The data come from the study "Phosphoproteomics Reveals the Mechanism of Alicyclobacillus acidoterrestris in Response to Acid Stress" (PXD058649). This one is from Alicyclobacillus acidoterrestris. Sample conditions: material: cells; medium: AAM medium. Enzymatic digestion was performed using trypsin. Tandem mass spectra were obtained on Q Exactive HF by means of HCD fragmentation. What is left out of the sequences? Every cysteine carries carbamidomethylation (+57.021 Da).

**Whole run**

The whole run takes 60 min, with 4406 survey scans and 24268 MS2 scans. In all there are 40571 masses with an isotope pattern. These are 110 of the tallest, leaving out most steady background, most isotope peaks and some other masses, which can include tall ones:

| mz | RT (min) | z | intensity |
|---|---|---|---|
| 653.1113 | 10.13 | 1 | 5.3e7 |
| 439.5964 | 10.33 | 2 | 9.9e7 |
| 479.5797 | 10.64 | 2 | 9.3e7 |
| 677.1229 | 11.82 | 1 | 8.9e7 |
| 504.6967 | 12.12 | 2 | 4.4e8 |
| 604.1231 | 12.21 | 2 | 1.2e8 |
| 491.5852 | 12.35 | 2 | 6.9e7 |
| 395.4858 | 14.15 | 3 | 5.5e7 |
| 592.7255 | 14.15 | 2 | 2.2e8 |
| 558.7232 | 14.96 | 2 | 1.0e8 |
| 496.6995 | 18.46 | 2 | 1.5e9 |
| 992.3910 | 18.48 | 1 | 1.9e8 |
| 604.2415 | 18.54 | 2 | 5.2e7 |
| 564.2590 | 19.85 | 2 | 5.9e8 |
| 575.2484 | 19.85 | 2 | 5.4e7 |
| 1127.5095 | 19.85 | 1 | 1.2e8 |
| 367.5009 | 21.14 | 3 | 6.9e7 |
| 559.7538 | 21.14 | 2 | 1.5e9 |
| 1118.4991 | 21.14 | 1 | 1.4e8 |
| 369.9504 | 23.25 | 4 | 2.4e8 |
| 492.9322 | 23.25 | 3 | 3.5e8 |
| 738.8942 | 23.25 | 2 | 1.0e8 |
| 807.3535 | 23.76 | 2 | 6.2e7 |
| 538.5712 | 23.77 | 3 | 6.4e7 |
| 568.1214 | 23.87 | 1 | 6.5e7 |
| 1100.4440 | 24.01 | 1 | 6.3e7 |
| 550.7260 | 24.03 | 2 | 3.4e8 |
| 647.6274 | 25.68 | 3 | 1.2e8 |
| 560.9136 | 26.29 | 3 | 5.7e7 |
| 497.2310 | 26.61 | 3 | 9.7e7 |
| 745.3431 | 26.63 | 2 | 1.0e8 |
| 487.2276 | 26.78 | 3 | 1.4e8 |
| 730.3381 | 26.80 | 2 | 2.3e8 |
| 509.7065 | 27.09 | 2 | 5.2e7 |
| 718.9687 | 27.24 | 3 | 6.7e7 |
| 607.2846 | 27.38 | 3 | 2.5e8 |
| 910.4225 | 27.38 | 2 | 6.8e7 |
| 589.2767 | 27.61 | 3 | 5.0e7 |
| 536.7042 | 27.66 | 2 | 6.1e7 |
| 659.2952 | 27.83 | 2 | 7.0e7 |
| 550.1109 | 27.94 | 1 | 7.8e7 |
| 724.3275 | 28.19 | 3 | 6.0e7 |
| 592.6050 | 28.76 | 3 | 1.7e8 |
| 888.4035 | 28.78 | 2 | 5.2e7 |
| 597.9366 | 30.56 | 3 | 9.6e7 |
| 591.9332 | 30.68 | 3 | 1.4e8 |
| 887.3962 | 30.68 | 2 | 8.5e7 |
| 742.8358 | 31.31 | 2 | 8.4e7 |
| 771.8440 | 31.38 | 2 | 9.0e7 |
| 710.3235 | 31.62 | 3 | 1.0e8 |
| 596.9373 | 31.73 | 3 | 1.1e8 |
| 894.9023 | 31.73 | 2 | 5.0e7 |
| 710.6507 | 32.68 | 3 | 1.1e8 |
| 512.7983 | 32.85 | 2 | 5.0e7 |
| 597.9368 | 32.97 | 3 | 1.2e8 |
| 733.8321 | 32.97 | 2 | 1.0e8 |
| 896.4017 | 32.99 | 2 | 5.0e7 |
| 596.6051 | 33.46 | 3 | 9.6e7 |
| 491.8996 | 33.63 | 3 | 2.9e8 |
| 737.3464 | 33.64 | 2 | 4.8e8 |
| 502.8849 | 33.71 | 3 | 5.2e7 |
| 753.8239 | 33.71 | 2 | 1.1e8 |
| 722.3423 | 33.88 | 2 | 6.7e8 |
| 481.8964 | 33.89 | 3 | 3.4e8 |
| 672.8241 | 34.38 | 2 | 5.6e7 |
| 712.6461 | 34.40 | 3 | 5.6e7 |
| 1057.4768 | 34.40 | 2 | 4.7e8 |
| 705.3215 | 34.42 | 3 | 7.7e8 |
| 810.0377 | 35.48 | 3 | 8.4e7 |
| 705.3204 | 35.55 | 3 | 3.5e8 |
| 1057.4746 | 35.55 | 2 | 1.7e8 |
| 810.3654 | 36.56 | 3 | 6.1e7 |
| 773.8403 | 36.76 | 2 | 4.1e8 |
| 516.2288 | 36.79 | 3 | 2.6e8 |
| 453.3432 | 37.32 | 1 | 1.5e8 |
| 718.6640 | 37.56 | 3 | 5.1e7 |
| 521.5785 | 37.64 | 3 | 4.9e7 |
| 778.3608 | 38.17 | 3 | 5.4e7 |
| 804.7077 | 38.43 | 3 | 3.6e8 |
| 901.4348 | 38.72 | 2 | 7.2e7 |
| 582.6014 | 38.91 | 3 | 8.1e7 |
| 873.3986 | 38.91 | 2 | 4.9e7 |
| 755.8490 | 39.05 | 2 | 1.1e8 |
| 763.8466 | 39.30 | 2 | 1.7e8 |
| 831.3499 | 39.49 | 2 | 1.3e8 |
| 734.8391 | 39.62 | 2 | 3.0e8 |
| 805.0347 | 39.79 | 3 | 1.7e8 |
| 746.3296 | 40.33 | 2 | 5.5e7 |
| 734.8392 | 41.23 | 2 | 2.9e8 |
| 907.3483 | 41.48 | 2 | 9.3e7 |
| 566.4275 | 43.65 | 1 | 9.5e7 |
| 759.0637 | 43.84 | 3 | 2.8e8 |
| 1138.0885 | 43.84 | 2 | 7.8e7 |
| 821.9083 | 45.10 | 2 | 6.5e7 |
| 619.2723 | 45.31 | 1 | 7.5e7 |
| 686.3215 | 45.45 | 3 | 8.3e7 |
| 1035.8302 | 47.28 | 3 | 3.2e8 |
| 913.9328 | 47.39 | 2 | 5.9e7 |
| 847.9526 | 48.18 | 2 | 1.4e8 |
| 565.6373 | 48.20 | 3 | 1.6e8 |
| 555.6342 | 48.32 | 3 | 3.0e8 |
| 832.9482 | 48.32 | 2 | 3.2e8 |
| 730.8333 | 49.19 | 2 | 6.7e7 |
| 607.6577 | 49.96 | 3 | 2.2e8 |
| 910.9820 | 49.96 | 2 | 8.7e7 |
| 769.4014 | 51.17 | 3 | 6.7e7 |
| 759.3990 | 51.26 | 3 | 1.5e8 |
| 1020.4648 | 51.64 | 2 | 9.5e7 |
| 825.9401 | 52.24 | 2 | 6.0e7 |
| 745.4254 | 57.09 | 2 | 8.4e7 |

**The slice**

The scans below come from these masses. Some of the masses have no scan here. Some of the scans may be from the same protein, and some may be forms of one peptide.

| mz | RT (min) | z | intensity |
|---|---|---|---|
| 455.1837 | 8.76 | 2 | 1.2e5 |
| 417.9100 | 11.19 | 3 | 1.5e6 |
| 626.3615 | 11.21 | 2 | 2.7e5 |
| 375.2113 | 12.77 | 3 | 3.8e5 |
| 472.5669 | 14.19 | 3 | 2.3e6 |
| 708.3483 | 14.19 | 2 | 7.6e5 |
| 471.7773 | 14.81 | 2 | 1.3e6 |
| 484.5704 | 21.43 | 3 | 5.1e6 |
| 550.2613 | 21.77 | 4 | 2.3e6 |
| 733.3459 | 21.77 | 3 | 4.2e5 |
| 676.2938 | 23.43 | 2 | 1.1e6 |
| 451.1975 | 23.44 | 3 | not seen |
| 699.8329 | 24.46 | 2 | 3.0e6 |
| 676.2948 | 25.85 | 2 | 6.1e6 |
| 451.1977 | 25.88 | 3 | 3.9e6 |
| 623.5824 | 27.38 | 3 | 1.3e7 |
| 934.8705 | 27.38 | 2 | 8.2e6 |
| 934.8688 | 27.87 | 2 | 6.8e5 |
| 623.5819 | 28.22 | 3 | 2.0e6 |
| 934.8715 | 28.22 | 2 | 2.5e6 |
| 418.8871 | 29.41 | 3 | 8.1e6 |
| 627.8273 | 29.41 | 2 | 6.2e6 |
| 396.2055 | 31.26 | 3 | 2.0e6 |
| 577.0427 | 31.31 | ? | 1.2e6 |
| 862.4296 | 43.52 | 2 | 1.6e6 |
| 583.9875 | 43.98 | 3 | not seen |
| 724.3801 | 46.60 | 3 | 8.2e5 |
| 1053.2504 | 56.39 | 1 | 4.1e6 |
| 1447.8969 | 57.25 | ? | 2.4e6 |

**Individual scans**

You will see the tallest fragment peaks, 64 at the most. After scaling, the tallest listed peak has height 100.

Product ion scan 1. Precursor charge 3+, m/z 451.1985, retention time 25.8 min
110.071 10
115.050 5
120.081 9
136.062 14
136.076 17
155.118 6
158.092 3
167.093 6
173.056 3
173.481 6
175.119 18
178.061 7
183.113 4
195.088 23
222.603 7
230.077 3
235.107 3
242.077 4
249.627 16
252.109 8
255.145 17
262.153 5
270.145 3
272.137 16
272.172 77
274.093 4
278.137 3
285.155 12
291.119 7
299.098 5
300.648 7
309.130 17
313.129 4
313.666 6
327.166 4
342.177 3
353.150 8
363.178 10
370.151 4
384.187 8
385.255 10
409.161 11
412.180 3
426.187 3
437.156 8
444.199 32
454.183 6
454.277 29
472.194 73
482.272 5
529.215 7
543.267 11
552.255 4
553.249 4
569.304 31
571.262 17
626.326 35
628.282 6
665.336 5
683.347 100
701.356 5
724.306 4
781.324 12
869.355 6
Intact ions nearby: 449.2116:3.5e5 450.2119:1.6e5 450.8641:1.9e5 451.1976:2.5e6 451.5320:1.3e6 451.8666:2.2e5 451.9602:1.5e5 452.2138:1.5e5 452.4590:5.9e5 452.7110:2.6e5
Assignments: 175.119 -> y1 +R | 272.172 -> y2 +P | 385.255 -> y3 +I | 552.255 -> y4 +S[Phospho] | 724.306 -> y6 +GD | 781.324 -> y7 +G | 195.088 -> b2 +GH | 252.109 -> b3 +G | 309.130 -> b4 +G | 472.194 -> b5 +Y | 571.262 -> b6 +V | 628.282 -> b7 +G | 158.092 -> y1-NH3 | 255.145 -> y2-NH3 | 454.277 -> y4-H3PO4 | 569.304 -> y5-H3PO4 | 285.155 -> y5-H3PO4^2 | 626.326 -> y6-H3PO4 | 313.666 -> y6-H3PO4^2 | 683.347 -> y7-H3PO4 | 342.177 -> y7-H3PO4^2 | 291.119 -> b4-H2O | 454.183 -> b5-H2O | 553.249 -> b6-H2O | 869.355 -> b10-H3PO4 | 167.093 -> a2 | 444.199 -> a5 | 543.267 -> a6 | 115.050 -> GG internal | 173.056 -> GD internal | 230.077 -> GGD internal | 110.071 -> imm(H) | 136.076 -> imm(Y)
Possible peptides:
- GHGGYVGGDS[Phospho]IPR 0.99
From: 1,4-dihydroxy-2-naphthoyl-CoA synthase (menB, T0C8I5)

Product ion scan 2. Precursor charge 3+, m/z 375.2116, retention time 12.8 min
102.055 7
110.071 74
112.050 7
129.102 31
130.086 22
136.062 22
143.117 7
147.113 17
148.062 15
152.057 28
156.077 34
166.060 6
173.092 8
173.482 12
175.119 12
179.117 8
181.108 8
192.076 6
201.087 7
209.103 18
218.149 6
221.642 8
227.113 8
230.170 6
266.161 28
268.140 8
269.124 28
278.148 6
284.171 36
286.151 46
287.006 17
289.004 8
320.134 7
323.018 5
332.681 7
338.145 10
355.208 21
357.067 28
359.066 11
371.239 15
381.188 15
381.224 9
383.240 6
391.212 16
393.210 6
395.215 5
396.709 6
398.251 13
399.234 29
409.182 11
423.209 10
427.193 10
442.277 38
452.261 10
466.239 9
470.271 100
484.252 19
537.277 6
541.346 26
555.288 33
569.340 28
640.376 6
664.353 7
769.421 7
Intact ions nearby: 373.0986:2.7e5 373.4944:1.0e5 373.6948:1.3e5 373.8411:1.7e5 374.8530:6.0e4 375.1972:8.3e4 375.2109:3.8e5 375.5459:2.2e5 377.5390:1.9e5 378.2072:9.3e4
Assignments: 147.113 -> y1 +K | 284.171 -> y2 +H | 355.208 -> y3 +A | 484.252 -> y4 +E | 555.288 -> y5 +A | 278.148 -> y5^2 | 286.151 -> b2 +ER | 399.234 -> b3 +I | 470.271 -> b4 +A | 569.340 -> b5 +V | 640.376 -> b6 +A | 769.421 -> b7 +E | 129.102 -> y1-H2O | 130.086 -> y1-NH3 | 266.161 -> y2-H2O | 466.239 -> y4-H2O | 537.277 -> y5-H2O | 268.140 -> b2-H2O | 269.124 -> b2-NH3 | 381.224 -> b3-H2O | 452.261 -> b4-H2O | 102.055 -> a1 | 371.239 -> a3 | 442.277 -> a4 | 541.346 -> a5 | 173.092 -> AE-CO internal | 181.108 -> AH-CO internal | 201.087 -> AE internal | 209.103 -> AH internal | 320.134 -> EAH-H2O internal | 338.145 -> EAH internal | 409.182 -> AEAH internal | 110.071 -> imm(H)
Possible peptides:
- ERIAVAEAHK 0.99
From: Small ribosomal subunit protein uS2 (rpsB, T0D3P8)

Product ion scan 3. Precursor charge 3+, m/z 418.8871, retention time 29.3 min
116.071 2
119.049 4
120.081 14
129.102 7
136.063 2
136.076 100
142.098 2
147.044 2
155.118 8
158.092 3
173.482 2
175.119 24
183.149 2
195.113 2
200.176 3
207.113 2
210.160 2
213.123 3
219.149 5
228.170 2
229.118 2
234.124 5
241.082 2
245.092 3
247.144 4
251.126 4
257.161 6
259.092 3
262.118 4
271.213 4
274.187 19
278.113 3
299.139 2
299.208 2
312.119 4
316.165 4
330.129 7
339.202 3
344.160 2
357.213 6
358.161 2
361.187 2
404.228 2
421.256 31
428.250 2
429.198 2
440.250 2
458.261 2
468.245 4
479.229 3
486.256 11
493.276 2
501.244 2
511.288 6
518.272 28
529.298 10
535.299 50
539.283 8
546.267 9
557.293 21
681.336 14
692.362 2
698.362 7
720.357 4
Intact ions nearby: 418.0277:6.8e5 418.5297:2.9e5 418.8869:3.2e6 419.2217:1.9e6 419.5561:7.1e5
Assignments: 175.119 -> y1 +R | 274.187 -> y2 +V | 421.256 -> y3 +F | 535.299 -> y4 +N | 698.362 -> y5 +Y | 228.170 -> b2 +KV | 357.213 -> b3 +E | 486.256 -> b4 +E | 557.293 -> b5 +A | 720.357 -> b6 +Y | 158.092 -> y1-NH3 | 257.161 -> y2-NH3 | 404.228 -> y3-NH3 | 518.272 -> y4-NH3 | 681.336 -> y5-NH3 | 210.160 -> b2-H2O | 339.202 -> b3-H2O | 468.245 -> b4-H2O | 539.283 -> b5-H2O | 200.176 -> a2 | 458.261 -> a4 | 529.298 -> a5 | 692.362 -> a6 | 219.149 -> FV-CO internal | 229.118 -> VE internal | 234.124 -> NF-CO internal | 241.082 -> EE-H2O internal | 247.144 -> FV internal | 259.092 -> EE internal | 262.118 -> NF internal | 278.113 -> YN internal | 312.119 -> EEA-H2O internal | 330.129 -> EEA internal | 358.161 -> VEE internal | 361.187 -> NFV internal | 429.198 -> VEEA internal | 120.081 -> imm(F) | 136.076 -> imm(Y)
Possible peptides:
- KVEEAYNFVR 0.99
From: Small ribosomal subunit protein uS2 (rpsB, T0D3P8)

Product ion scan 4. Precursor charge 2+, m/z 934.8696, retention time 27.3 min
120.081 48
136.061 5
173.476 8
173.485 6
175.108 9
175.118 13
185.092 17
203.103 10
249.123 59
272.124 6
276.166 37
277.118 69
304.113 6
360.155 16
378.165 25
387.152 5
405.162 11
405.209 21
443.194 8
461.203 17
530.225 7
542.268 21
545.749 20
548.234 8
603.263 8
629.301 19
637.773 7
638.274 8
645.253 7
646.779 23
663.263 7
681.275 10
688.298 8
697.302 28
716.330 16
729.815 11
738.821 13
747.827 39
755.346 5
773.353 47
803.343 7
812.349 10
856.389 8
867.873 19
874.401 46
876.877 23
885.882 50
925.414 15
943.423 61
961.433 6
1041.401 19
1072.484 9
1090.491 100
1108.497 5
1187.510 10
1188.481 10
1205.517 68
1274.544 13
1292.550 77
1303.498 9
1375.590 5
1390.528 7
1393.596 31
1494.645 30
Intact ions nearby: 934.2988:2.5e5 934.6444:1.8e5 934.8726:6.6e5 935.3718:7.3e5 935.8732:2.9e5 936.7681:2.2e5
Assignments: 175.118 -> y1 +R | 276.166 -> y2 +T | 405.209 -> y3 +E | 542.268 -> y4 +H | 629.301 -> y5 +S | 716.330 -> y6 +S | 773.353 -> y7 +G | 874.401 -> y8 +T | 1041.401 -> y9 +S[Phospho] | 1303.498 -> y11 +DF | 1390.528 -> y12 +S | 277.118 -> b2 +FE | 378.165 -> b3 +T | 681.275 -> b6 +TSD | 755.346 -> y7-H2O | 856.389 -> y8-H2O | 943.423 -> y9-H3PO4 | 1090.491 -> y10-H3PO4 | 545.749 -> y10-H3PO4^2 | 1205.517 -> y11-H3PO4 | 603.263 -> y11-H3PO4^2 | 1292.550 -> y12-H3PO4 | 646.779 -> y12-H3PO4^2 | 1393.596 -> y13-H3PO4 | 697.302 -> y13-H3PO4^2 | 1494.645 -> y14-H3PO4 | 747.827 -> y14-H3PO4^2 | 812.349 -> y15-H3PO4^2 | 360.155 -> b3-H2O | 461.203 -> b4-H2O | 548.234 -> b5-H2O | 663.263 -> b6-H2O | 249.123 -> a2 | 885.882 -> precursor-H3PO4^2 | 175.108 -> TT-CO internal | 185.092 -> TT-H2O internal | 203.103 -> TT internal | 304.113 -> TSD internal | 405.162 -> TTSD internal | 120.081 -> imm(F)
Possible peptides:
- FETTSDFS[Phospho]TGSSHETR 0.90
- FETTSDFST[Phospho]GSSHETR 0.05
From: Kynurenine formamidase (K1I37_19470, T0BS67)

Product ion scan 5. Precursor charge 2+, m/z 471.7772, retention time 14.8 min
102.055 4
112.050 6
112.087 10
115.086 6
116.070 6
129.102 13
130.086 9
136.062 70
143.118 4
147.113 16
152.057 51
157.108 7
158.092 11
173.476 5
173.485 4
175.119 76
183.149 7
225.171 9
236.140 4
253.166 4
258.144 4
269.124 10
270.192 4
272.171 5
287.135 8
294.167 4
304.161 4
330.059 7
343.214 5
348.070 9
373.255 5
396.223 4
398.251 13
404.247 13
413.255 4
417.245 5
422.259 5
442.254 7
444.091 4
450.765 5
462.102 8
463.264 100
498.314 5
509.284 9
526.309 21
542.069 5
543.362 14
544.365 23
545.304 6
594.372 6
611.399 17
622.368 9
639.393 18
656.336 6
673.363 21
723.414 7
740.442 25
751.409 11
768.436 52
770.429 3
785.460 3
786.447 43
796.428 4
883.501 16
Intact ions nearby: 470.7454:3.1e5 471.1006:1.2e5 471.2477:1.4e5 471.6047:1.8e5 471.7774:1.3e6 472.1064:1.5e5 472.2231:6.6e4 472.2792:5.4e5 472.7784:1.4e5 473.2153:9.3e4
Assignments: 175.119 -> y1 +R | 304.161 -> y2 +E | 417.245 -> y3 +L | 545.304 -> y4 +Q | 673.363 -> y5 +Q | 786.447 -> y6 +L | 270.192 -> b2 +RL | 398.251 -> b3 +Q | 526.309 -> b4 +Q | 639.393 -> b5 +L | 768.436 -> b6 +E | 157.108 -> y1-H2O | 158.092 -> y1-NH3 | 287.135 -> y2-NH3 | 656.336 -> y5-NH3 | 253.166 -> b2-NH3 | 509.284 -> b4-NH3 | 622.368 -> b5-NH3 | 751.409 -> b6-NH3 | 498.314 -> a4 | 611.399 -> a5 | 740.442 -> a6 | 463.264 -> precursor-NH3^2 | 102.055 -> imm(E) | 112.087 -> imm(R-NH3)
Possible peptides:
- RLQQLER 0.99
From: Small ribosomal subunit protein uS2 (rpsB, T0D3P8)

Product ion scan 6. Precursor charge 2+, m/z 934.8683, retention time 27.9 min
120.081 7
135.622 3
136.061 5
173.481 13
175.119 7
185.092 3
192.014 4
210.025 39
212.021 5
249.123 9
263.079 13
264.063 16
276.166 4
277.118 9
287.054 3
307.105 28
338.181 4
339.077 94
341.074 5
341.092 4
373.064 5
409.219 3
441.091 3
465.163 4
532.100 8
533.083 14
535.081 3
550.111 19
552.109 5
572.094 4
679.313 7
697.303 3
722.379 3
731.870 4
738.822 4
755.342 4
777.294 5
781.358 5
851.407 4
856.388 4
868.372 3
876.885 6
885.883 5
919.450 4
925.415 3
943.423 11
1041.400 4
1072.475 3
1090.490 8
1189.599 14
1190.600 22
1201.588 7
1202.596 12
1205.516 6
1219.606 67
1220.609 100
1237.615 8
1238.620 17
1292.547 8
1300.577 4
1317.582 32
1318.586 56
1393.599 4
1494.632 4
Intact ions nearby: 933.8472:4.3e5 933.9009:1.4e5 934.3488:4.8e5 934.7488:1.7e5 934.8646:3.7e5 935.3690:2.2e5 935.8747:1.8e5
Assignments: 175.119 -> y1 +R | 276.166 -> y2 +T | 1041.400 -> y9 | 277.118 -> b2 +FE | 755.342 -> y7-H3PO4 | 856.388 -> y8-H3PO4 | 943.423 -> y9-H3PO4 | 1090.490 -> y10-H3PO4 | 1205.516 -> y11-H3PO4 | 1292.547 -> y12-H3PO4 | 1393.599 -> y13-H3PO4 | 697.303 -> y13-H3PO4^2 | 1494.632 -> y14-H3PO4 | 249.123 -> a2 | 885.883 -> precursor-H3PO4^2 | 120.081 -> imm(F)
Possible peptides:
- FETTSDFSTGSS[Phospho]HETR 0.40
- FETTSDFSTGS[Phospho]SHETR 0.40
From: Kynurenine formamidase (K1I37_19470, T0BS67)

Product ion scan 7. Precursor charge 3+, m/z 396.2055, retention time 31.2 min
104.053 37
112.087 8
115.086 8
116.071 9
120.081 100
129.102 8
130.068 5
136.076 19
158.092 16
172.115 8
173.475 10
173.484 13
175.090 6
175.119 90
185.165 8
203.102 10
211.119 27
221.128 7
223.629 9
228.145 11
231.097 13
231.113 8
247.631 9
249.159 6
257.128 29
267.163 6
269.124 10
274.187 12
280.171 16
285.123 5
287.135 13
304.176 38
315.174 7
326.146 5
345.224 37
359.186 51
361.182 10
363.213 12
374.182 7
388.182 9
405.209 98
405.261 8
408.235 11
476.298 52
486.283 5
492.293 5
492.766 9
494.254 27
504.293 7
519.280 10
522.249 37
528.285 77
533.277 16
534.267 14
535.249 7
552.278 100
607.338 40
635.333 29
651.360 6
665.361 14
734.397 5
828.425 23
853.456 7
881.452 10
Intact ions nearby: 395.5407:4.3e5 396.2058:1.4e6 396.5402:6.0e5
Assignments: 175.119 -> y1 +R | 405.209 -> y3 +TE | 552.278 -> y4 +F | 665.361 -> y5 +I | 828.425 -> y6 +Y | 492.766 -> y7^2 +R | 528.285 -> y8^2 +A | 359.186 -> b3 +MAR | 522.249 -> b4 +Y | 635.333 -> b5 +I | 158.092 -> y1-NH3 | 287.135 -> y2-NH3 | 388.182 -> y3-NH3 | 534.267 -> y4-H2O | 535.249 -> y4-NH3 | 519.280 -> y8-H2O^2 | 175.090 -> a2 | 494.254 -> a4 | 607.338 -> a5 | 203.102 -> TE-CO internal | 228.145 -> AR internal | 231.097 -> TE internal | 504.293 -> ARYI internal | 104.053 -> imm(M) | 112.087 -> imm(R-NH3) | 120.081 -> imm(F) | 136.076 -> imm(Y)
Possible peptides:
- MARYIFTER 0.99
From: Small ribosomal subunit protein uS2 (rpsB, T0D3P8)

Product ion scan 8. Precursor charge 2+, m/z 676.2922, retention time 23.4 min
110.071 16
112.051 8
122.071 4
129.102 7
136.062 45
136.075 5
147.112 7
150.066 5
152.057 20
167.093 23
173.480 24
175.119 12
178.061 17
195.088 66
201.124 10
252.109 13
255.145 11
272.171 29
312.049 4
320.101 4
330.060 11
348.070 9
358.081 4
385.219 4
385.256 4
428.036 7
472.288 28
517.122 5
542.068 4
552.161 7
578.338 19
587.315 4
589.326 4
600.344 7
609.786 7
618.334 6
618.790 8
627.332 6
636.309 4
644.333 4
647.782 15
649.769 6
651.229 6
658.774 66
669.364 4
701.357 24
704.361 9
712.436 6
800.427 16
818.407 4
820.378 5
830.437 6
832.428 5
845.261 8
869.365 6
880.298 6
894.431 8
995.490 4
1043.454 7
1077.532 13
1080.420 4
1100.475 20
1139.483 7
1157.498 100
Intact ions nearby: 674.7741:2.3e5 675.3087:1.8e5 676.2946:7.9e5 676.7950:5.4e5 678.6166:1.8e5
Same neutral mass as scan 1, at another charge, but 2 min earlier. A modification may sit on another residue here, which would move the fragments between the two sites. Shared peaks include that scan's b2, b3, y1, y2 and y3.
Assignments: 175.119 -> y1 +R | 272.171 -> y2 +P | 385.256 -> y3 +I | 472.288 -> y4 +S | 587.315 -> y5 +D | 644.333 -> y6 +G | 701.357 -> y7 +G | 800.427 -> y8 +V | 1043.454 -> y9 +Y[Phospho] | 1100.475 -> y10 +G | 1157.498 -> y11 +G | 647.782 -> y12^2 +H | 195.088 -> b2 +GH | 252.109 -> b3 +G | 552.161 -> b5 +GY[Phospho] | 651.229 -> b6 +V | 880.298 -> b9 +GGD | 1080.420 -> b11 +SI | 255.145 -> y2-NH3 | 1139.483 -> y11-H2O | 167.093 -> a2 | 201.124 -> SI internal | 358.081 -> GGY[Phospho] internal | 110.071 -> imm(H) | 136.075 -> imm(Y)
Possible peptides:
- GHGGY[Phospho]VGGDSIPR 0.99
From: 1,4-dihydroxy-2-naphthoyl-CoA synthase (menB, T0C8I5)

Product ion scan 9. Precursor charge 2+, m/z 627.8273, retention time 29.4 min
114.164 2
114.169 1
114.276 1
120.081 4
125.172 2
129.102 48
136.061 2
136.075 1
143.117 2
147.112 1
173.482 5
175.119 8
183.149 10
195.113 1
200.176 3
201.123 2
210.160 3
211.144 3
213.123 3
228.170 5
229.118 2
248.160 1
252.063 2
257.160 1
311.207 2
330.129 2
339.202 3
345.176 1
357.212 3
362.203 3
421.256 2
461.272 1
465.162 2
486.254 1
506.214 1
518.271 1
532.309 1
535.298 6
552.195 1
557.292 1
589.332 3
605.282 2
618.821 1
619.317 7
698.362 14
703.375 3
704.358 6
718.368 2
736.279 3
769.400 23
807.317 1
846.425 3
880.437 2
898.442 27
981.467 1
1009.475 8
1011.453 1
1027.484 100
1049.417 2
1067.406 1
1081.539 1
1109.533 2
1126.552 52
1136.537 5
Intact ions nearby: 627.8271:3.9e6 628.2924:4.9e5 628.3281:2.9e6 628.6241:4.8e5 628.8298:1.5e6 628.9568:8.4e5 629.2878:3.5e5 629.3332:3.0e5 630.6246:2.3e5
The same neutral mass as scan 3, in a different charge state and at about the same time. Recurring here: scan 3's b2, b3, b4, b5, y1, y3, y4 and y5.
Assignments: 175.119 -> y1 +R | 421.256 -> y3 +FV | 535.298 -> y4 +N | 698.362 -> y5 +Y | 769.400 -> y6 +A | 898.442 -> y7 +E | 1027.484 -> y8 +E | 1126.552 -> y9 +V | 228.170 -> b2 +KV | 357.212 -> b3 +E | 486.254 -> b4 +E | 557.292 -> b5 +A | 981.467 -> b8 +YNF | 257.160 -> y2-NH3 | 518.271 -> y4-NH3 | 880.437 -> y7-H2O | 1009.475 -> y8-H2O | 1109.533 -> y9-NH3 | 210.160 -> b2-H2O | 211.144 -> b2-NH3 | 339.202 -> b3-H2O | 200.176 -> a2 | 618.821 -> precursor-H2O^2 | 619.317 -> precursor-NH3^2 | 201.123 -> VE-CO internal | 229.118 -> VE internal | 330.129 -> EEA internal | 120.081 -> imm(F) | 136.075 -> imm(Y)
Possible peptides:
- KVEEAYNFVR 0.99
From: Small ribosomal subunit protein uS2 (rpsB, T0D3P8)

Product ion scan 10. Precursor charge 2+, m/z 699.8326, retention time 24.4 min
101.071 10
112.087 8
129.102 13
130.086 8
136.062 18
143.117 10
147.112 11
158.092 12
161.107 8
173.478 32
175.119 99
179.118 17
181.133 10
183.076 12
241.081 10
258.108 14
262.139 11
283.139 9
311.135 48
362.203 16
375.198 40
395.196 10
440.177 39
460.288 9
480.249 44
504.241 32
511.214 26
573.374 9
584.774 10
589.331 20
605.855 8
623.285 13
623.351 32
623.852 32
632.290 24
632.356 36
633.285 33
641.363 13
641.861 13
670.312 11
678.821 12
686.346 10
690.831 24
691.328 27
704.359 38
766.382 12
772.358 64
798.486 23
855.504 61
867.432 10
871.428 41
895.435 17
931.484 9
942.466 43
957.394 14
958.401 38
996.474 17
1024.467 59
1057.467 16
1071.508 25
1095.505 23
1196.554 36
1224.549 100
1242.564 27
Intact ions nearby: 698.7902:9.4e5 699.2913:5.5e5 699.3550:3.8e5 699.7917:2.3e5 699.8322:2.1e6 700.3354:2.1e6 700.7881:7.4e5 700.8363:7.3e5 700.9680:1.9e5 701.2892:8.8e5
Assignments: 175.119 -> y1 +R | 375.198 -> y3 +AE | 504.241 -> y4 +E | 633.285 -> y5 +E | 395.196 -> y6^2 +R | 480.249 -> y8^2 +AV | 183.076 -> b2 +[Gln->pyro-Glu]-QA | 311.135 -> b3 +Q | 440.177 -> b4 +E | 511.214 -> b5 +A | 766.382 -> b7 +VR | 1024.467 -> b9 +EE | 1095.505 -> b10 +A | 1224.549 -> b11 +E | 158.092 -> y1-NH3 | 772.358 -> y6-NH3 | 871.428 -> y7-NH3 | 942.466 -> y8-NH3 | 1071.508 -> y9-NH3 | 283.139 -> a3 | 996.474 -> a9 | 1196.554 -> a11 | 690.831 -> precursor-H2O^2 | 258.108 -> QE internal | 101.071 -> imm(Q) | 112.087 -> imm(R-NH3) | 691.328 -> precursor-H2O^2 iso1
Possible peptides:
- [Gln->pyro-Glu]-QAQEAVREEAER 0.99
From: Small ribosomal subunit protein uS2 (rpsB, T0D3P8)

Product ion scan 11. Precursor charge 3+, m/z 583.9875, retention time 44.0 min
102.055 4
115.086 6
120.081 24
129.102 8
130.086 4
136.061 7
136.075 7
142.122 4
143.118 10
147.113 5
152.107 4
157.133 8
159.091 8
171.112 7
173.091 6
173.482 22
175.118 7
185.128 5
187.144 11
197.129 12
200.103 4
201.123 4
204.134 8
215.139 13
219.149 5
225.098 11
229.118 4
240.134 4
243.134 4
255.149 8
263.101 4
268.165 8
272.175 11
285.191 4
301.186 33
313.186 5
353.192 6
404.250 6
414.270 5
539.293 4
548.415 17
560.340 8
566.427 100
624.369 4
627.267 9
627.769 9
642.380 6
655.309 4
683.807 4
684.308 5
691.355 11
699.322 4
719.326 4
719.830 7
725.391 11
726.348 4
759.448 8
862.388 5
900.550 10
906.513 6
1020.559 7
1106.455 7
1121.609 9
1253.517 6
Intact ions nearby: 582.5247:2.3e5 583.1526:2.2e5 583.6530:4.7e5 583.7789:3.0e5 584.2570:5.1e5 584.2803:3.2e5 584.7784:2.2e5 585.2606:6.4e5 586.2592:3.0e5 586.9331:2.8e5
Assignments: 175.118 -> y1 +R | 759.448 -> y6 | 906.513 -> y7 +F | 1020.559 -> y8 +N | 1121.609 -> y9 +T | 725.391 -> y13^2 | 272.175 -> a2 | 120.081 -> imm(F) | 159.091 -> imm(W)
Possible peptides:
- WLGGTLTNFNTIQKR with an M+1 precursor 0.90
From: Small ribosomal subunit protein uS2 (rpsB, T0D3P8)

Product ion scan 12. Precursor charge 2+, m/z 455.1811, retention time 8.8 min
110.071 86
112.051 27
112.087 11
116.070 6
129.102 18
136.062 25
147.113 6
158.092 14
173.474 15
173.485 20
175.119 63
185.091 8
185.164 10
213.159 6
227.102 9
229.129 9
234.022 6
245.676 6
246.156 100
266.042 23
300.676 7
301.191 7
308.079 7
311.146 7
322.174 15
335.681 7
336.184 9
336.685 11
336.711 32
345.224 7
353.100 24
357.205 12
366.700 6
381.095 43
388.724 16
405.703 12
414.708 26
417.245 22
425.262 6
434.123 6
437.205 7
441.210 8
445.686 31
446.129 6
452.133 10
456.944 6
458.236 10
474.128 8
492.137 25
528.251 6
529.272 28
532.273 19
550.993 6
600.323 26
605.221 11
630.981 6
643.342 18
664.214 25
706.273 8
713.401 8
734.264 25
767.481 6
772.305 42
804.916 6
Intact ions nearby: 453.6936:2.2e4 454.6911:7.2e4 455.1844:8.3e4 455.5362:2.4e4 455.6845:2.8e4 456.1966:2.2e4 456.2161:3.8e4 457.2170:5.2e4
Assignments: 175.119 -> y1 +R | 246.156 -> y2 +A | 458.236 -> y4 +PD | 529.272 -> y5 +A | 772.305 -> y6 +Y[Phospho] | 381.095 -> b2 +HY[Phospho] | 452.133 -> b3 +A | 664.214 -> b5 +PD | 158.092 -> y1-NH3 | 229.129 -> y2-NH3 | 441.210 -> y4-NH3 | 434.123 -> b3-H2O | 353.100 -> a2 | 110.071 -> imm(H) | 112.087 -> imm(R-NH3)
Possible peptides:
- HY[Phospho]APDAR 0.90
From: Threonylcarbamoyl-AMP synthase (K1I37_02780, T0D715)

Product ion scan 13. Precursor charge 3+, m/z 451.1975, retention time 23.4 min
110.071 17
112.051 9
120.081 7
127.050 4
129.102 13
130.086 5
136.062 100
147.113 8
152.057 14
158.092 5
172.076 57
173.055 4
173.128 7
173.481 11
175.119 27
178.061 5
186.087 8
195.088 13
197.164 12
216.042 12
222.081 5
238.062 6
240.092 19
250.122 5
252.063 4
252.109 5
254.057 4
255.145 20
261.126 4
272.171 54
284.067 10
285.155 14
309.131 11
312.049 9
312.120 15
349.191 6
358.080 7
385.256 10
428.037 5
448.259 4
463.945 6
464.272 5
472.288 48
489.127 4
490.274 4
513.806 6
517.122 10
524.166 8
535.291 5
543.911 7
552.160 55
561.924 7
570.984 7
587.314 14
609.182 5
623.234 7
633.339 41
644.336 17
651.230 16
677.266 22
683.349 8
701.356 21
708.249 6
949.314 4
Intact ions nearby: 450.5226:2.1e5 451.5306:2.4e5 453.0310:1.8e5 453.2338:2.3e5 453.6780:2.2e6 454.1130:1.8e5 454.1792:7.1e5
Same neutral mass as scan 8, in a different charge state and at about the same time. Shared peaks include that scan's b6, y1, y2, y3, y4, y5, y6 and y7.
Assignments: 175.119 -> y1 +R | 272.171 -> y2 +P | 385.256 -> y3 +I | 472.288 -> y4 +S | 587.314 -> y5 +D | 644.336 -> y6 +G | 701.356 -> y7 +G | 195.088 -> b2 +GH | 252.109 -> b3 +G | 309.131 -> b4 +G | 552.160 -> b5 +Y[Phospho] | 651.230 -> b6 +V | 708.249 -> b7 +G | 158.092 -> y1-NH3 | 255.145 -> y2-NH3 | 285.155 -> y5-H2O^2 | 683.349 -> y7-H2O | 949.314 -> b10-H2O | 524.166 -> a5 | 623.234 -> a6 | 173.055 -> GD internal | 358.080 -> GGY[Phospho] internal | 110.071 -> imm(H) | 216.042 -> imm(Y(ph))
Possible peptides:
- GHGGY[Phospho]VGGDSIPR 0.99
From: 1,4-dihydroxy-2-naphthoyl-CoA synthase (menB, T0C8I5)

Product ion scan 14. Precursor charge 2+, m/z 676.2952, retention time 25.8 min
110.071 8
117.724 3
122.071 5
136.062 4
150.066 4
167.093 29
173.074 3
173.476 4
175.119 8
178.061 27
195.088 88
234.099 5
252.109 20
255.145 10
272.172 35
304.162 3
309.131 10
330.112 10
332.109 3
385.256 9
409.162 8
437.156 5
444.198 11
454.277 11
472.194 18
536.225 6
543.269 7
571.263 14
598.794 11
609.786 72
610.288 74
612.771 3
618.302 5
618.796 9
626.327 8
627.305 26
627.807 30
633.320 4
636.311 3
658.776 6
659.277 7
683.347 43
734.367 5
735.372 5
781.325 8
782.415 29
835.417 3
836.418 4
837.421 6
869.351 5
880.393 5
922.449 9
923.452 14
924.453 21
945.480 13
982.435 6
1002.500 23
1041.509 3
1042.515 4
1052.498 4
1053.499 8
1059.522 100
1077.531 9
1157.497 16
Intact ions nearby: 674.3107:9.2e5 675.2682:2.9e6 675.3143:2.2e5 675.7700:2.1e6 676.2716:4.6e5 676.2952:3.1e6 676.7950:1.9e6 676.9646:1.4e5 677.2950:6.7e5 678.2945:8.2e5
The same neutral mass as scan 1, at another charge and at about the same time. Shared peaks include scan 1's b3, b4, b5, b6, y1, y2, y3 and y7.
Assignments: 175.119 -> y1 +R | 272.172 -> y2 +P | 385.256 -> y3 +I | 781.325 -> y7 | 880.393 -> y8 +V | 1157.497 -> y11 +GGY | 195.088 -> b2 +GH | 252.109 -> b3 +G | 309.131 -> b4 +G | 472.194 -> b5 +Y | 571.263 -> b6 +V | 255.145 -> y2-NH3 | 454.277 -> y4-H3PO4 | 626.327 -> y6-H3PO4 | 683.347 -> y7-H3PO4 | 782.415 -> y8-H3PO4 | 945.480 -> y9-H3PO4 | 1002.500 -> y10-H3PO4 | 1059.522 -> y11-H3PO4 | 598.794 -> y12-H3PO4^2 | 234.099 -> b3-H2O | 869.351 -> b10-H3PO4 | 982.435 -> b11-H3PO4 | 167.093 -> a2 | 444.198 -> a5 | 543.269 -> a6 | 627.305 -> precursor-H3PO4^2 | 110.071 -> imm(H) | 627.807 -> precursor-H3PO4^2 iso1
Possible peptides:
- GHGGYVGGDS[Phospho]IPR 0.99
From: 1,4-dihydroxy-2-naphthoyl-CoA synthase (menB, T0C8I5)

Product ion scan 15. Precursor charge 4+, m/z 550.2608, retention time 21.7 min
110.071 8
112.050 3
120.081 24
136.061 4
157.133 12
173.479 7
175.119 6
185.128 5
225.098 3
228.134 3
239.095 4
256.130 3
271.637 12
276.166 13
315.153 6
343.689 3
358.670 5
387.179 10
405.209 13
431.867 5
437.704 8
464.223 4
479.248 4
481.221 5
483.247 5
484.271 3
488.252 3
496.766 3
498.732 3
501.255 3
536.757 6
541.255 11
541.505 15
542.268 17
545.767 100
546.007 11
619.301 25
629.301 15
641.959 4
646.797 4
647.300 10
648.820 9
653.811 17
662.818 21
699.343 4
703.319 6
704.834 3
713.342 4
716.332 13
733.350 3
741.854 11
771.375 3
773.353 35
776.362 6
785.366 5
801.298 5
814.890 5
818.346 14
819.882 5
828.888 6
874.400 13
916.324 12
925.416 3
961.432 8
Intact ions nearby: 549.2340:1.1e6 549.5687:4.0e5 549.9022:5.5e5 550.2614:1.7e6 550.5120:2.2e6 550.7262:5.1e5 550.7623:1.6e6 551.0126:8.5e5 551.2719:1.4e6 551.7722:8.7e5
Compared with scan 4, the neutral mass is about 329.29 Da heavier. The peaks in common include scan 4's y1, y2, y3, y4, y5, y6, y7 and y8.
Assignments: 175.119 -> y1 +R | 276.166 -> y2 +T | 405.209 -> y3 +E | 542.268 -> y4 +H | 271.637 -> y4^2 | 629.301 -> y5 +S | 315.153 -> y5^2 | 716.332 -> y6 +S | 358.670 -> y6^2 | 773.353 -> y7 +G | 387.179 -> y7^2 | 874.400 -> y8 +T | 437.704 -> y8^2 | 961.432 -> y9 +S | 481.221 -> y9^2 | 343.689 -> b5^2 | 488.252 -> b8^2 +TTS | 545.767 -> b9^2 +D | 619.301 -> b10^2 +F | 662.818 -> b11^2 +S | 713.342 -> b12^2 +T | 741.854 -> b13^2 +G | 785.366 -> b14^2 +S | 828.888 -> b15^2 +S | 479.248 -> b8-H2O^2 | 536.757 -> b9-H2O^2 | 653.811 -> b11-H2O^2 | 704.834 -> b12-NH3^2 | 776.362 -> b14-H2O^2 | 819.882 -> b15-H2O^2 | 546.007 -> precursor-NH3^4 | 225.098 -> SH internal | 110.071 -> imm(H) | 120.081 -> imm(F)
Possible peptides:
- RPRFETTSDFSTGSSHETR 0.99
From: Kynurenine formamidase (K1I37_19470, T0BS67)

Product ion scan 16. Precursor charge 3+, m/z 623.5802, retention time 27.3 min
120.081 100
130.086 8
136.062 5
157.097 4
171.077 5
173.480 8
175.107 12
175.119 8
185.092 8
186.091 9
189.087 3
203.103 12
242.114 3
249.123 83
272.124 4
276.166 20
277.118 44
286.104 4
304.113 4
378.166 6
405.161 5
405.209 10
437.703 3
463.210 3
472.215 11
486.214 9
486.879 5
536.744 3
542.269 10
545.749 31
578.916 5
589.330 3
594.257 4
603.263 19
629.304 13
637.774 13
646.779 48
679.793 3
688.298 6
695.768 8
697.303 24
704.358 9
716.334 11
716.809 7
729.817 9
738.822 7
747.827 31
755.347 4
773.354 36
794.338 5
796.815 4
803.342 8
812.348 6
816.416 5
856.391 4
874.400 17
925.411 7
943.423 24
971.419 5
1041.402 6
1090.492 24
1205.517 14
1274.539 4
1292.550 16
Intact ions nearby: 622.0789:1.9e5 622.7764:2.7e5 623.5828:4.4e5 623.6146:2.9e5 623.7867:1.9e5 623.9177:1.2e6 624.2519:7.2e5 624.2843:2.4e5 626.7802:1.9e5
The same neutral mass as scan 4, in a different charge state and at about the same time. The peaks in common include that scan's y2, y3, y4, y5, y6, y7, y8 and y9.
Assignments: 175.119 -> y1 +R | 276.166 -> y2 +T | 405.209 -> y3 +E | 542.269 -> y4 +H | 629.304 -> y5 +S | 716.334 -> y6 +S | 773.354 -> y7 +G | 874.400 -> y8 +T | 437.703 -> y8^2 | 1041.402 -> y9 +S[Phospho] | 695.768 -> y12^2 +SDF | 796.815 -> y14^2 +TT | 277.118 -> b2 +FE | 378.166 -> b3 +T | 755.347 -> y7-H2O | 856.391 -> y8-H2O | 943.423 -> y9-H3PO4 | 472.215 -> y9-H3PO4^2 | 1090.492 -> y10-H3PO4 | 545.749 -> y10-H3PO4^2 | 1205.517 -> y11-H3PO4 | 603.263 -> y11-H3PO4^2 | 1292.550 -> y12-H3PO4 | 646.779 -> y12-H3PO4^2 | 697.303 -> y13-H3PO4^2 | 747.827 -> y14-H3PO4^2 | 812.348 -> y15-H3PO4^2 | 249.123 -> a2 | 171.077 -> TS-H2O internal | 175.107 -> TT-CO internal | 185.092 -> TT-H2O internal | 189.087 -> TS internal | 203.103 -> TT internal | 286.104 -> TSD-H2O internal | 304.113 -> TSD internal | 405.161 -> TTSD internal | 120.081 -> imm(F)
Possible peptides:
- FETTSDFS[Phospho]TGSSHETR 0.99
From: Kynurenine formamidase (K1I37_19470, T0BS67)

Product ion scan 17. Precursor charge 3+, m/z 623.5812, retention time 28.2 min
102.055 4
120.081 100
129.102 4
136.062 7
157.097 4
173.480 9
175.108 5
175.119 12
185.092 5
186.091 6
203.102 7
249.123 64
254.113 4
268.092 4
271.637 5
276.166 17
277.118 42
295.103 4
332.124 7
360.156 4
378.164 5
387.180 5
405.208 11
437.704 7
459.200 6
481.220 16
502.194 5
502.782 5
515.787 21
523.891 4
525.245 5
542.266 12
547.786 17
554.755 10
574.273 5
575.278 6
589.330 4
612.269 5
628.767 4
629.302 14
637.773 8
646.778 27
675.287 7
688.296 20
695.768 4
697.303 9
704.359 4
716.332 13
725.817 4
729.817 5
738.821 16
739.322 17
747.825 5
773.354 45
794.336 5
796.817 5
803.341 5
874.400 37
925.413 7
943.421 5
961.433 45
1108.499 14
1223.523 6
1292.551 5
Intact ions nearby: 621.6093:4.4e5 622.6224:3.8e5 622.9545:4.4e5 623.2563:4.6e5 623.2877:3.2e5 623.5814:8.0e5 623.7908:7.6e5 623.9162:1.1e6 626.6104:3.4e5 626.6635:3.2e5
Same neutral mass as scan 4, at another charge. A modification may sit on another residue here, which would move the fragments between the two sites. The peaks in common include scan 4's y1, y2, y3, y4, y5, y6, y7 and y8.
Assignments: 175.119 -> y1 +R | 276.166 -> y2 +T | 405.208 -> y3 +E | 542.266 -> y4 +H | 271.637 -> y4^2 | 629.302 -> y5 +S | 716.332 -> y6 +S | 773.354 -> y7 +G | 387.180 -> y7^2 | 874.400 -> y8 +T | 437.704 -> y8^2 | 961.433 -> y9 +S | 481.220 -> y9^2 | 1108.499 -> y10 +F | 554.755 -> y10^2 | 1223.523 -> y11 +D | 612.269 -> y11^2 | 695.768 -> y12^2 +S[Phospho] | 796.817 -> y14^2 +TT | 277.118 -> b2 +FE | 378.164 -> b3 +T | 525.245 -> y4-NH3 | 943.421 -> y9-H2O | 1292.551 -> y12-H3PO4 | 646.778 -> y12-H3PO4^2 | 697.303 -> y13-H3PO4^2 | 747.825 -> y14-H3PO4^2 | 360.156 -> b3-H2O | 249.123 -> a2 | 175.108 -> TT-CO internal | 185.092 -> TT-H2O internal | 203.102 -> TT internal | 102.055 -> imm(E) | 120.081 -> imm(F)
Possible peptides:
- FETTS[Phospho]DFSTGSSHETR 0.99
From: Kynurenine formamidase (K1I37_19470, T0BS67)

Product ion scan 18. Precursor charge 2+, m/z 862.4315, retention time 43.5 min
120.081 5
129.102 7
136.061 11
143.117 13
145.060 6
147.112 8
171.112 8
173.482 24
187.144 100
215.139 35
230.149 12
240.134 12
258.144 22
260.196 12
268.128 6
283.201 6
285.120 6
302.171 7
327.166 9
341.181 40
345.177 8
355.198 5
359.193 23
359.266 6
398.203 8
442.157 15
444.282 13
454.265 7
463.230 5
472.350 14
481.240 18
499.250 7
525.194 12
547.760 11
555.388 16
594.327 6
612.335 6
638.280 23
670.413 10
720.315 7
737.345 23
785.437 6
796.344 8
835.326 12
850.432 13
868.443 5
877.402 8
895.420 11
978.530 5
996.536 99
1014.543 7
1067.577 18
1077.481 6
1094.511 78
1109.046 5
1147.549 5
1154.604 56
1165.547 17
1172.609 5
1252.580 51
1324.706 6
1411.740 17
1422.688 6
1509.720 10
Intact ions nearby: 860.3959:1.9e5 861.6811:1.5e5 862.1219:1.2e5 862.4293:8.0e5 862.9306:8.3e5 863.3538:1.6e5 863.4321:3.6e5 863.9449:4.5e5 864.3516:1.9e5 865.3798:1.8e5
Assignments: 147.112 -> y1 +K | 260.196 -> y2 +I | 359.266 -> y3 +V | 472.350 -> y4 +L | 1094.511 -> y9 | 547.760 -> y9^2 | 1165.547 -> y10 +A | 1252.580 -> y11 +S | 1422.688 -> y13 +GI | 1509.720 -> y14 +S | 215.139 -> b2 +TI | 302.171 -> b3 +S | 359.193 -> b4 +G | 129.102 -> y1-H2O | 555.388 -> y5-H3PO4 | 670.413 -> y6-H3PO4 | 785.437 -> y7-H3PO4 | 996.536 -> y9-H3PO4 | 1077.481 -> y9-NH3 | 1067.577 -> y10-H3PO4 | 1147.549 -> y10-H2O | 1154.604 -> y11-H3PO4 | 1324.706 -> y13-H3PO4 | 1411.740 -> y14-H3PO4 | 341.181 -> b4-H2O | 454.265 -> b5-H2O | 612.335 -> b7-H2O | 187.144 -> a2 | 143.117 -> GI-CO internal | 145.060 -> SG internal | 171.112 -> GI internal | 240.134 -> ISG-H2O internal | 258.144 -> ISG internal | 345.177 -> SGIS internal | 442.157 -> PNDD internal
Possible peptides:
- TISGISAPNDDT[Phospho]LVIK 0.99
From: ABC transporter substrate-binding protein (K1I37_08815, T0BC88)

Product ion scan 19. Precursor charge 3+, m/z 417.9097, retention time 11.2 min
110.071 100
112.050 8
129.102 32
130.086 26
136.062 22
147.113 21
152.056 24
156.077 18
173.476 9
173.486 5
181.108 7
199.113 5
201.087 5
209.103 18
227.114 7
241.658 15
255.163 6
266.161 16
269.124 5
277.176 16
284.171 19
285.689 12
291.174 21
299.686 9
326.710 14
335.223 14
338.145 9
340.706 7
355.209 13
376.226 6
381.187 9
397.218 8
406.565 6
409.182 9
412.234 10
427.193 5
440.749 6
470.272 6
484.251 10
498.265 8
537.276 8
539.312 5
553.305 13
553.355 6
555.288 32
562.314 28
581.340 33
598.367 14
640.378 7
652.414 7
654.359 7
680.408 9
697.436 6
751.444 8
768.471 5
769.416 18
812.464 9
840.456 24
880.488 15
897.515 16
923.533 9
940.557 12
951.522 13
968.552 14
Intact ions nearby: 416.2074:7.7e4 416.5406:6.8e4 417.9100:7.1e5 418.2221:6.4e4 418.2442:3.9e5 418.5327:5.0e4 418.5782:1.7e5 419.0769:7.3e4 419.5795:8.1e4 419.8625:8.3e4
Against scan 2, the neutral mass is about 128.09 Da heavier. The peaks in common include that scan's y1, y2, y3, y4 and y5. Moved by the same mass: scan 2's b4 to 598.367 (b5 here), b5 to 697.436 (b6 here), b6 to 768.471 (b7 here), b7 to 897.515 (b8 here).
Assignments: 147.113 -> y1 +K | 284.171 -> y2 +H | 355.209 -> y3 +A | 484.251 -> y4 +E | 555.288 -> y5 +A | 654.359 -> y6 +V | 562.314 -> y10^2 | 598.367 -> b5 | 299.686 -> b5^2 | 697.436 -> b6 +V | 768.471 -> b7 +A | 897.515 -> b8 +E | 968.552 -> b9 +A | 553.305 -> b10^2 +H | 129.102 -> y1-H2O | 130.086 -> y1-NH3 | 266.161 -> y2-H2O | 537.276 -> y5-H2O | 397.218 -> b3-NH3 | 199.113 -> b3-NH3^2 | 255.163 -> b4-H2O^2 | 581.340 -> b5-NH3 | 291.174 -> b5-NH3^2 | 680.408 -> b6-NH3 | 340.706 -> b6-NH3^2 | 751.444 -> b7-NH3 | 376.226 -> b7-NH3^2 | 880.488 -> b8-NH3 | 440.749 -> b8-NH3^2 | 951.522 -> b9-NH3 | 940.557 -> a9 | 412.234 -> precursor-NH3^3 | 181.108 -> AH-CO internal | 201.087 -> AE internal | 209.103 -> AH internal | 338.145 -> EAH internal | 409.182 -> AEAH internal | 470.272 -> ERIA internal | 110.071 -> imm(H)
Possible peptides:
- KERIAVAEAHK 0.99
From: Small ribosomal subunit protein uS2 (rpsB, T0D3P8)

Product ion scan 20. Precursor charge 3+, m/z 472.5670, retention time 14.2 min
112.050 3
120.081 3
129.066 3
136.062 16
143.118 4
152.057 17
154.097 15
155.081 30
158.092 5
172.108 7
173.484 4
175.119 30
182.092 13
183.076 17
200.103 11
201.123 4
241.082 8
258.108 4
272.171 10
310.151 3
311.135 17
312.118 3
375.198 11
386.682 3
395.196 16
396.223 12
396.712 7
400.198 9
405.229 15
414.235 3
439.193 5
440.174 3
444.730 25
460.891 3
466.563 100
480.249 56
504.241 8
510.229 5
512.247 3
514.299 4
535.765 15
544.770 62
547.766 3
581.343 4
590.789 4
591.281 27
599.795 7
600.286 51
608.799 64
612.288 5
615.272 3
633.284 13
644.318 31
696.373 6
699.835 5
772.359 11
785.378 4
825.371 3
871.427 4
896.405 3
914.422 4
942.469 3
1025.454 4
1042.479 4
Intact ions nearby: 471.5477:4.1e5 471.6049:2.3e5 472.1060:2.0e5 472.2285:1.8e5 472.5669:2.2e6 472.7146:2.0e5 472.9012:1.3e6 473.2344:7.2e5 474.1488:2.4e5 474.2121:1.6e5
Compared with scan 10, the neutral mass is about 17.03 Da heavier. Shared peaks include that scan's y1, y3, y4, y5, y6^2 and y8^2. Shifted by that mass: scan 10's b2 to 200.103.
Assignments: 175.119 -> y1 +R | 375.198 -> y3 +AE | 504.241 -> y4 +E | 633.284 -> y5 +E | 395.196 -> y6^2 +R | 444.730 -> y7^2 +V | 480.249 -> y8^2 +A | 544.770 -> y9^2 +E | 608.799 -> y10^2 +Q | 644.318 -> y11^2 +A | 200.103 -> b2 +QA | 158.092 -> y1-NH3 | 615.272 -> y5-H2O | 772.359 -> y6-NH3 | 386.682 -> y6-NH3^2 | 871.427 -> y7-NH3 | 942.469 -> y8-NH3 | 535.765 -> y9-H2O^2 | 599.795 -> y10-H2O^2 | 600.286 -> y10-NH3^2 | 182.092 -> b2-H2O | 183.076 -> b2-NH3 | 310.151 -> b3-H2O | 311.135 -> b3-NH3 | 439.193 -> b4-H2O | 440.174 -> b4-NH3 | 510.229 -> b5-H2O | 512.247 -> b9-H2O^2 | 547.766 -> b10-H2O^2 | 612.288 -> b11-H2O^2 | 172.108 -> a2 | 466.563 -> precursor-H2O^3 | 258.108 -> QE internal
Possible peptides:
- QAQEAVREEAER 0.99
From: Small ribosomal subunit protein uS2 (rpsB, T0D3P8)

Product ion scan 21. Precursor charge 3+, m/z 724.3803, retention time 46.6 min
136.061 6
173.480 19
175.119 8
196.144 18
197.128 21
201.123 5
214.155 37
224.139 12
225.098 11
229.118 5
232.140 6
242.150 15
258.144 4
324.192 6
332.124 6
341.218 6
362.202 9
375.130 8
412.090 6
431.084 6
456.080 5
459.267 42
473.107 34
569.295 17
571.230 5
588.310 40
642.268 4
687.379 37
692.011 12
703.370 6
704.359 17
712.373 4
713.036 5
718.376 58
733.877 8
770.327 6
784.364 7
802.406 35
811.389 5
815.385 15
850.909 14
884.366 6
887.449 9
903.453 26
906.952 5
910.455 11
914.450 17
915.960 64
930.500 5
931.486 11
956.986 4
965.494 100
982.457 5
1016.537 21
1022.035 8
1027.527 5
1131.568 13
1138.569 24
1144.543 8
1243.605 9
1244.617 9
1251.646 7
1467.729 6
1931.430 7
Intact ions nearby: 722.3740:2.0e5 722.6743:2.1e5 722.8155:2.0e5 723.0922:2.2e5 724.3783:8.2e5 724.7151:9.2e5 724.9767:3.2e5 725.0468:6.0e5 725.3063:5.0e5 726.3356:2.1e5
Assignments: 175.119 -> y1 +R | 232.140 -> y2 +G | 459.267 -> y5 +GGI | 588.310 -> y6 +E | 687.379 -> y7 +V | 802.406 -> y8 +D | 903.453 -> y9 +T | 1016.537 -> y10 +L | 1131.568 -> y11 +D | 887.449 -> y16^2 | 915.960 -> y17^2 +G | 965.494 -> y18^2 +V | 1022.035 -> y19^2 +L | 242.150 -> b2 +QL | 341.218 -> b3 +V | 906.952 -> y17-H2O^2 | 956.986 -> y18-NH3^2 | 224.139 -> b2-H2O | 324.192 -> b3-NH3 | 811.389 -> b7-NH3 | 910.455 -> b8-NH3 | 1138.569 -> b10-NH3 | 569.295 -> b10-H2O^2 | 1251.646 -> b11-NH3 | 1467.729 -> b13-NH3 | 733.877 -> b13-H2O^2 | 214.155 -> a2 | 718.376 -> precursor-H2O^3 | 201.123 -> LD-CO internal | 229.118 -> LD internal
Possible peptides:
- QLVGNCRVLDLTDVEGGIGR 0.99
From: Kynurenine formamidase (K1I37_19470, T0BS67)

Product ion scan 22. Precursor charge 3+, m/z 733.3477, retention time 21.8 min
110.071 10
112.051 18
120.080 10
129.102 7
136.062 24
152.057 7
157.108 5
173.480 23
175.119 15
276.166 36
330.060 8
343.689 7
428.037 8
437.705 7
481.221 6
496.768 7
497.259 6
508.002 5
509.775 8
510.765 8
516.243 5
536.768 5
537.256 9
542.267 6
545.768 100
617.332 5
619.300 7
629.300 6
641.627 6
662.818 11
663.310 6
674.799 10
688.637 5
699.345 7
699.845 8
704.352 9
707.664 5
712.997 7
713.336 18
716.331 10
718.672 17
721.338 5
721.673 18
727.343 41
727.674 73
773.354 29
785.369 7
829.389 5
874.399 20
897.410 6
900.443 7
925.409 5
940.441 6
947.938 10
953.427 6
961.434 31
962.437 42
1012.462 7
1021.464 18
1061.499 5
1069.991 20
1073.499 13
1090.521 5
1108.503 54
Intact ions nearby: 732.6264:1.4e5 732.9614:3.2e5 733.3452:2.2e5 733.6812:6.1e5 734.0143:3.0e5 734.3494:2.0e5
The same neutral mass as scan 15, at another charge and at about the same time. The peaks in common include scan 15's y4, y5, y6, y7, y8, y8^2, y9 and y9^2.
Assignments: 175.119 -> y1 +R | 276.166 -> y2 +T | 542.267 -> y4 +HE | 629.300 -> y5 +S | 716.331 -> y6 +S | 773.354 -> y7 +G | 874.399 -> y8 +T | 437.705 -> y8^2 | 961.434 -> y9 +S | 481.221 -> y9^2 | 1108.503 -> y10 +F | 1021.464 -> y18^2 | 343.689 -> b5^2 | 1090.521 -> b9 | 545.768 -> b9^2 | 619.300 -> b10^2 +F | 662.818 -> b11^2 +S | 713.336 -> b12^2 +T | 785.369 -> b14^2 +GS | 897.410 -> b16^2 +SH | 1012.462 -> b18^2 +ET | 157.108 -> y1-H2O | 1073.499 -> b9-NH3 | 536.768 -> b9-H2O^2 | 537.256 -> b9-NH3^2 | 953.427 -> b17-NH3^2 | 727.343 -> precursor-H2O^3 | 727.674 -> precursor-NH3^3 | 110.071 -> imm(H) | 120.080 -> imm(F)
Possible peptides:
- RPRFETTSDFSTGSSHETR 0.99
From: Kynurenine formamidase (K1I37_19470, T0BS67)

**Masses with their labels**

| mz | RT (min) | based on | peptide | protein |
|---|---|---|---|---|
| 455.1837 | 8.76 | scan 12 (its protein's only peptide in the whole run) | HY[Phospho]APDAR | Threonylcarbamoyl-AMP synthase (T0D715) (rests on one peptide) |
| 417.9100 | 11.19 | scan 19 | KERIAVAEAHK | rpsB |
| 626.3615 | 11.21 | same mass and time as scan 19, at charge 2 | KERIAVAEAHK | rpsB |
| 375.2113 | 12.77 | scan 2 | ERIAVAEAHK | rpsB |
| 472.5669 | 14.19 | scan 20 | QAQEAVREEAER | rpsB |
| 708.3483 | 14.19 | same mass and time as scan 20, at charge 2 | QAQEAVREEAER | rpsB |
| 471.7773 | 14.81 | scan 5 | RLQQLER | rpsB |
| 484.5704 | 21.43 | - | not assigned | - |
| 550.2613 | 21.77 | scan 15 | RPRFETTSDFSTGSSHETR | Kynurenine formamidase (T0BS67) |
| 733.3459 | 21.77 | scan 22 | RPRFETTSDFSTGSSHETR | Kynurenine formamidase (T0BS67) |
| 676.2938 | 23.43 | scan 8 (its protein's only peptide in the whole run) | GHGGY[Phospho]VGGDSIPR | menB (rests on one peptide) |
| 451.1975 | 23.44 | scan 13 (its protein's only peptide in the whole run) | GHGGY[Phospho]VGGDSIPR | menB (rests on one peptide) |
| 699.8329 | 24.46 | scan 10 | [Gln->pyro-Glu]-QAQEAVREEAER | rpsB |
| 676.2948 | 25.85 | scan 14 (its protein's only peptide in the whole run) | GHGGYVGGDS[Phospho]IPR | menB (rests on one peptide) |
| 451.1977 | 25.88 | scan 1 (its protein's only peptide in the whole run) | GHGGYVGGDS[Phospho]IPR | menB (rests on one peptide) |
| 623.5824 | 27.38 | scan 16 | FETTSDFS[Phospho]TGSSHETR | Kynurenine formamidase (T0BS67) |
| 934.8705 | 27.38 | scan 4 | FETTSDFS[Phospho]TGSSHETR (site uncertain) | Kynurenine formamidase (T0BS67) |
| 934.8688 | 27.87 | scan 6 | FETTSDFSTGSS[Phospho]HETR (site uncertain) | Kynurenine formamidase (T0BS67) |
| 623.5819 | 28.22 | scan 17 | FETTS[Phospho]DFSTGSSHETR | Kynurenine formamidase (T0BS67) |
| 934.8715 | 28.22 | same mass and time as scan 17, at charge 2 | FETTS[Phospho]DFSTGSSHETR | Kynurenine formamidase (T0BS67) |
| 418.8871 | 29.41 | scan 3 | KVEEAYNFVR | rpsB |
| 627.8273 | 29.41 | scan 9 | KVEEAYNFVR | rpsB |
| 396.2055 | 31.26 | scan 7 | MARYIFTER | rpsB |
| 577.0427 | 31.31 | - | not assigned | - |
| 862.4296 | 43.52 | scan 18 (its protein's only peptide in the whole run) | TISGISAPNDDT[Phospho]LVIK | ABC transporter substrate-binding protein (T0BC88) (rests on one peptide) |
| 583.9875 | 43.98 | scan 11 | WLGGTLTNFNTIQKR with an M+1 precursor | rpsB |
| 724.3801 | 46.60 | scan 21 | QLVGNCRVLDLTDVEGGIGR | Kynurenine formamidase (T0BS67) |
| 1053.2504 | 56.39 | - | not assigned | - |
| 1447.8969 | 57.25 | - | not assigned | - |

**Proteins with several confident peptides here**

- Scans 2, 3, 5, 7, 9, 10, 11, 19 and 20: 7 peptides of Small ribosomal subunit protein uS2 (rpsB, T0D3P8). These scans cover residues 27-35, 49-58, 75-86, 96-110, 113-119 and 168-178 of its 237 residues.
- Scans 4, 6, 15, 16, 17, 21 and 22: 3 peptides of Kynurenine formamidase (K1I37_19470, T0BS67). These scans cover residues 26-44 and 75-94 of its 213 residues.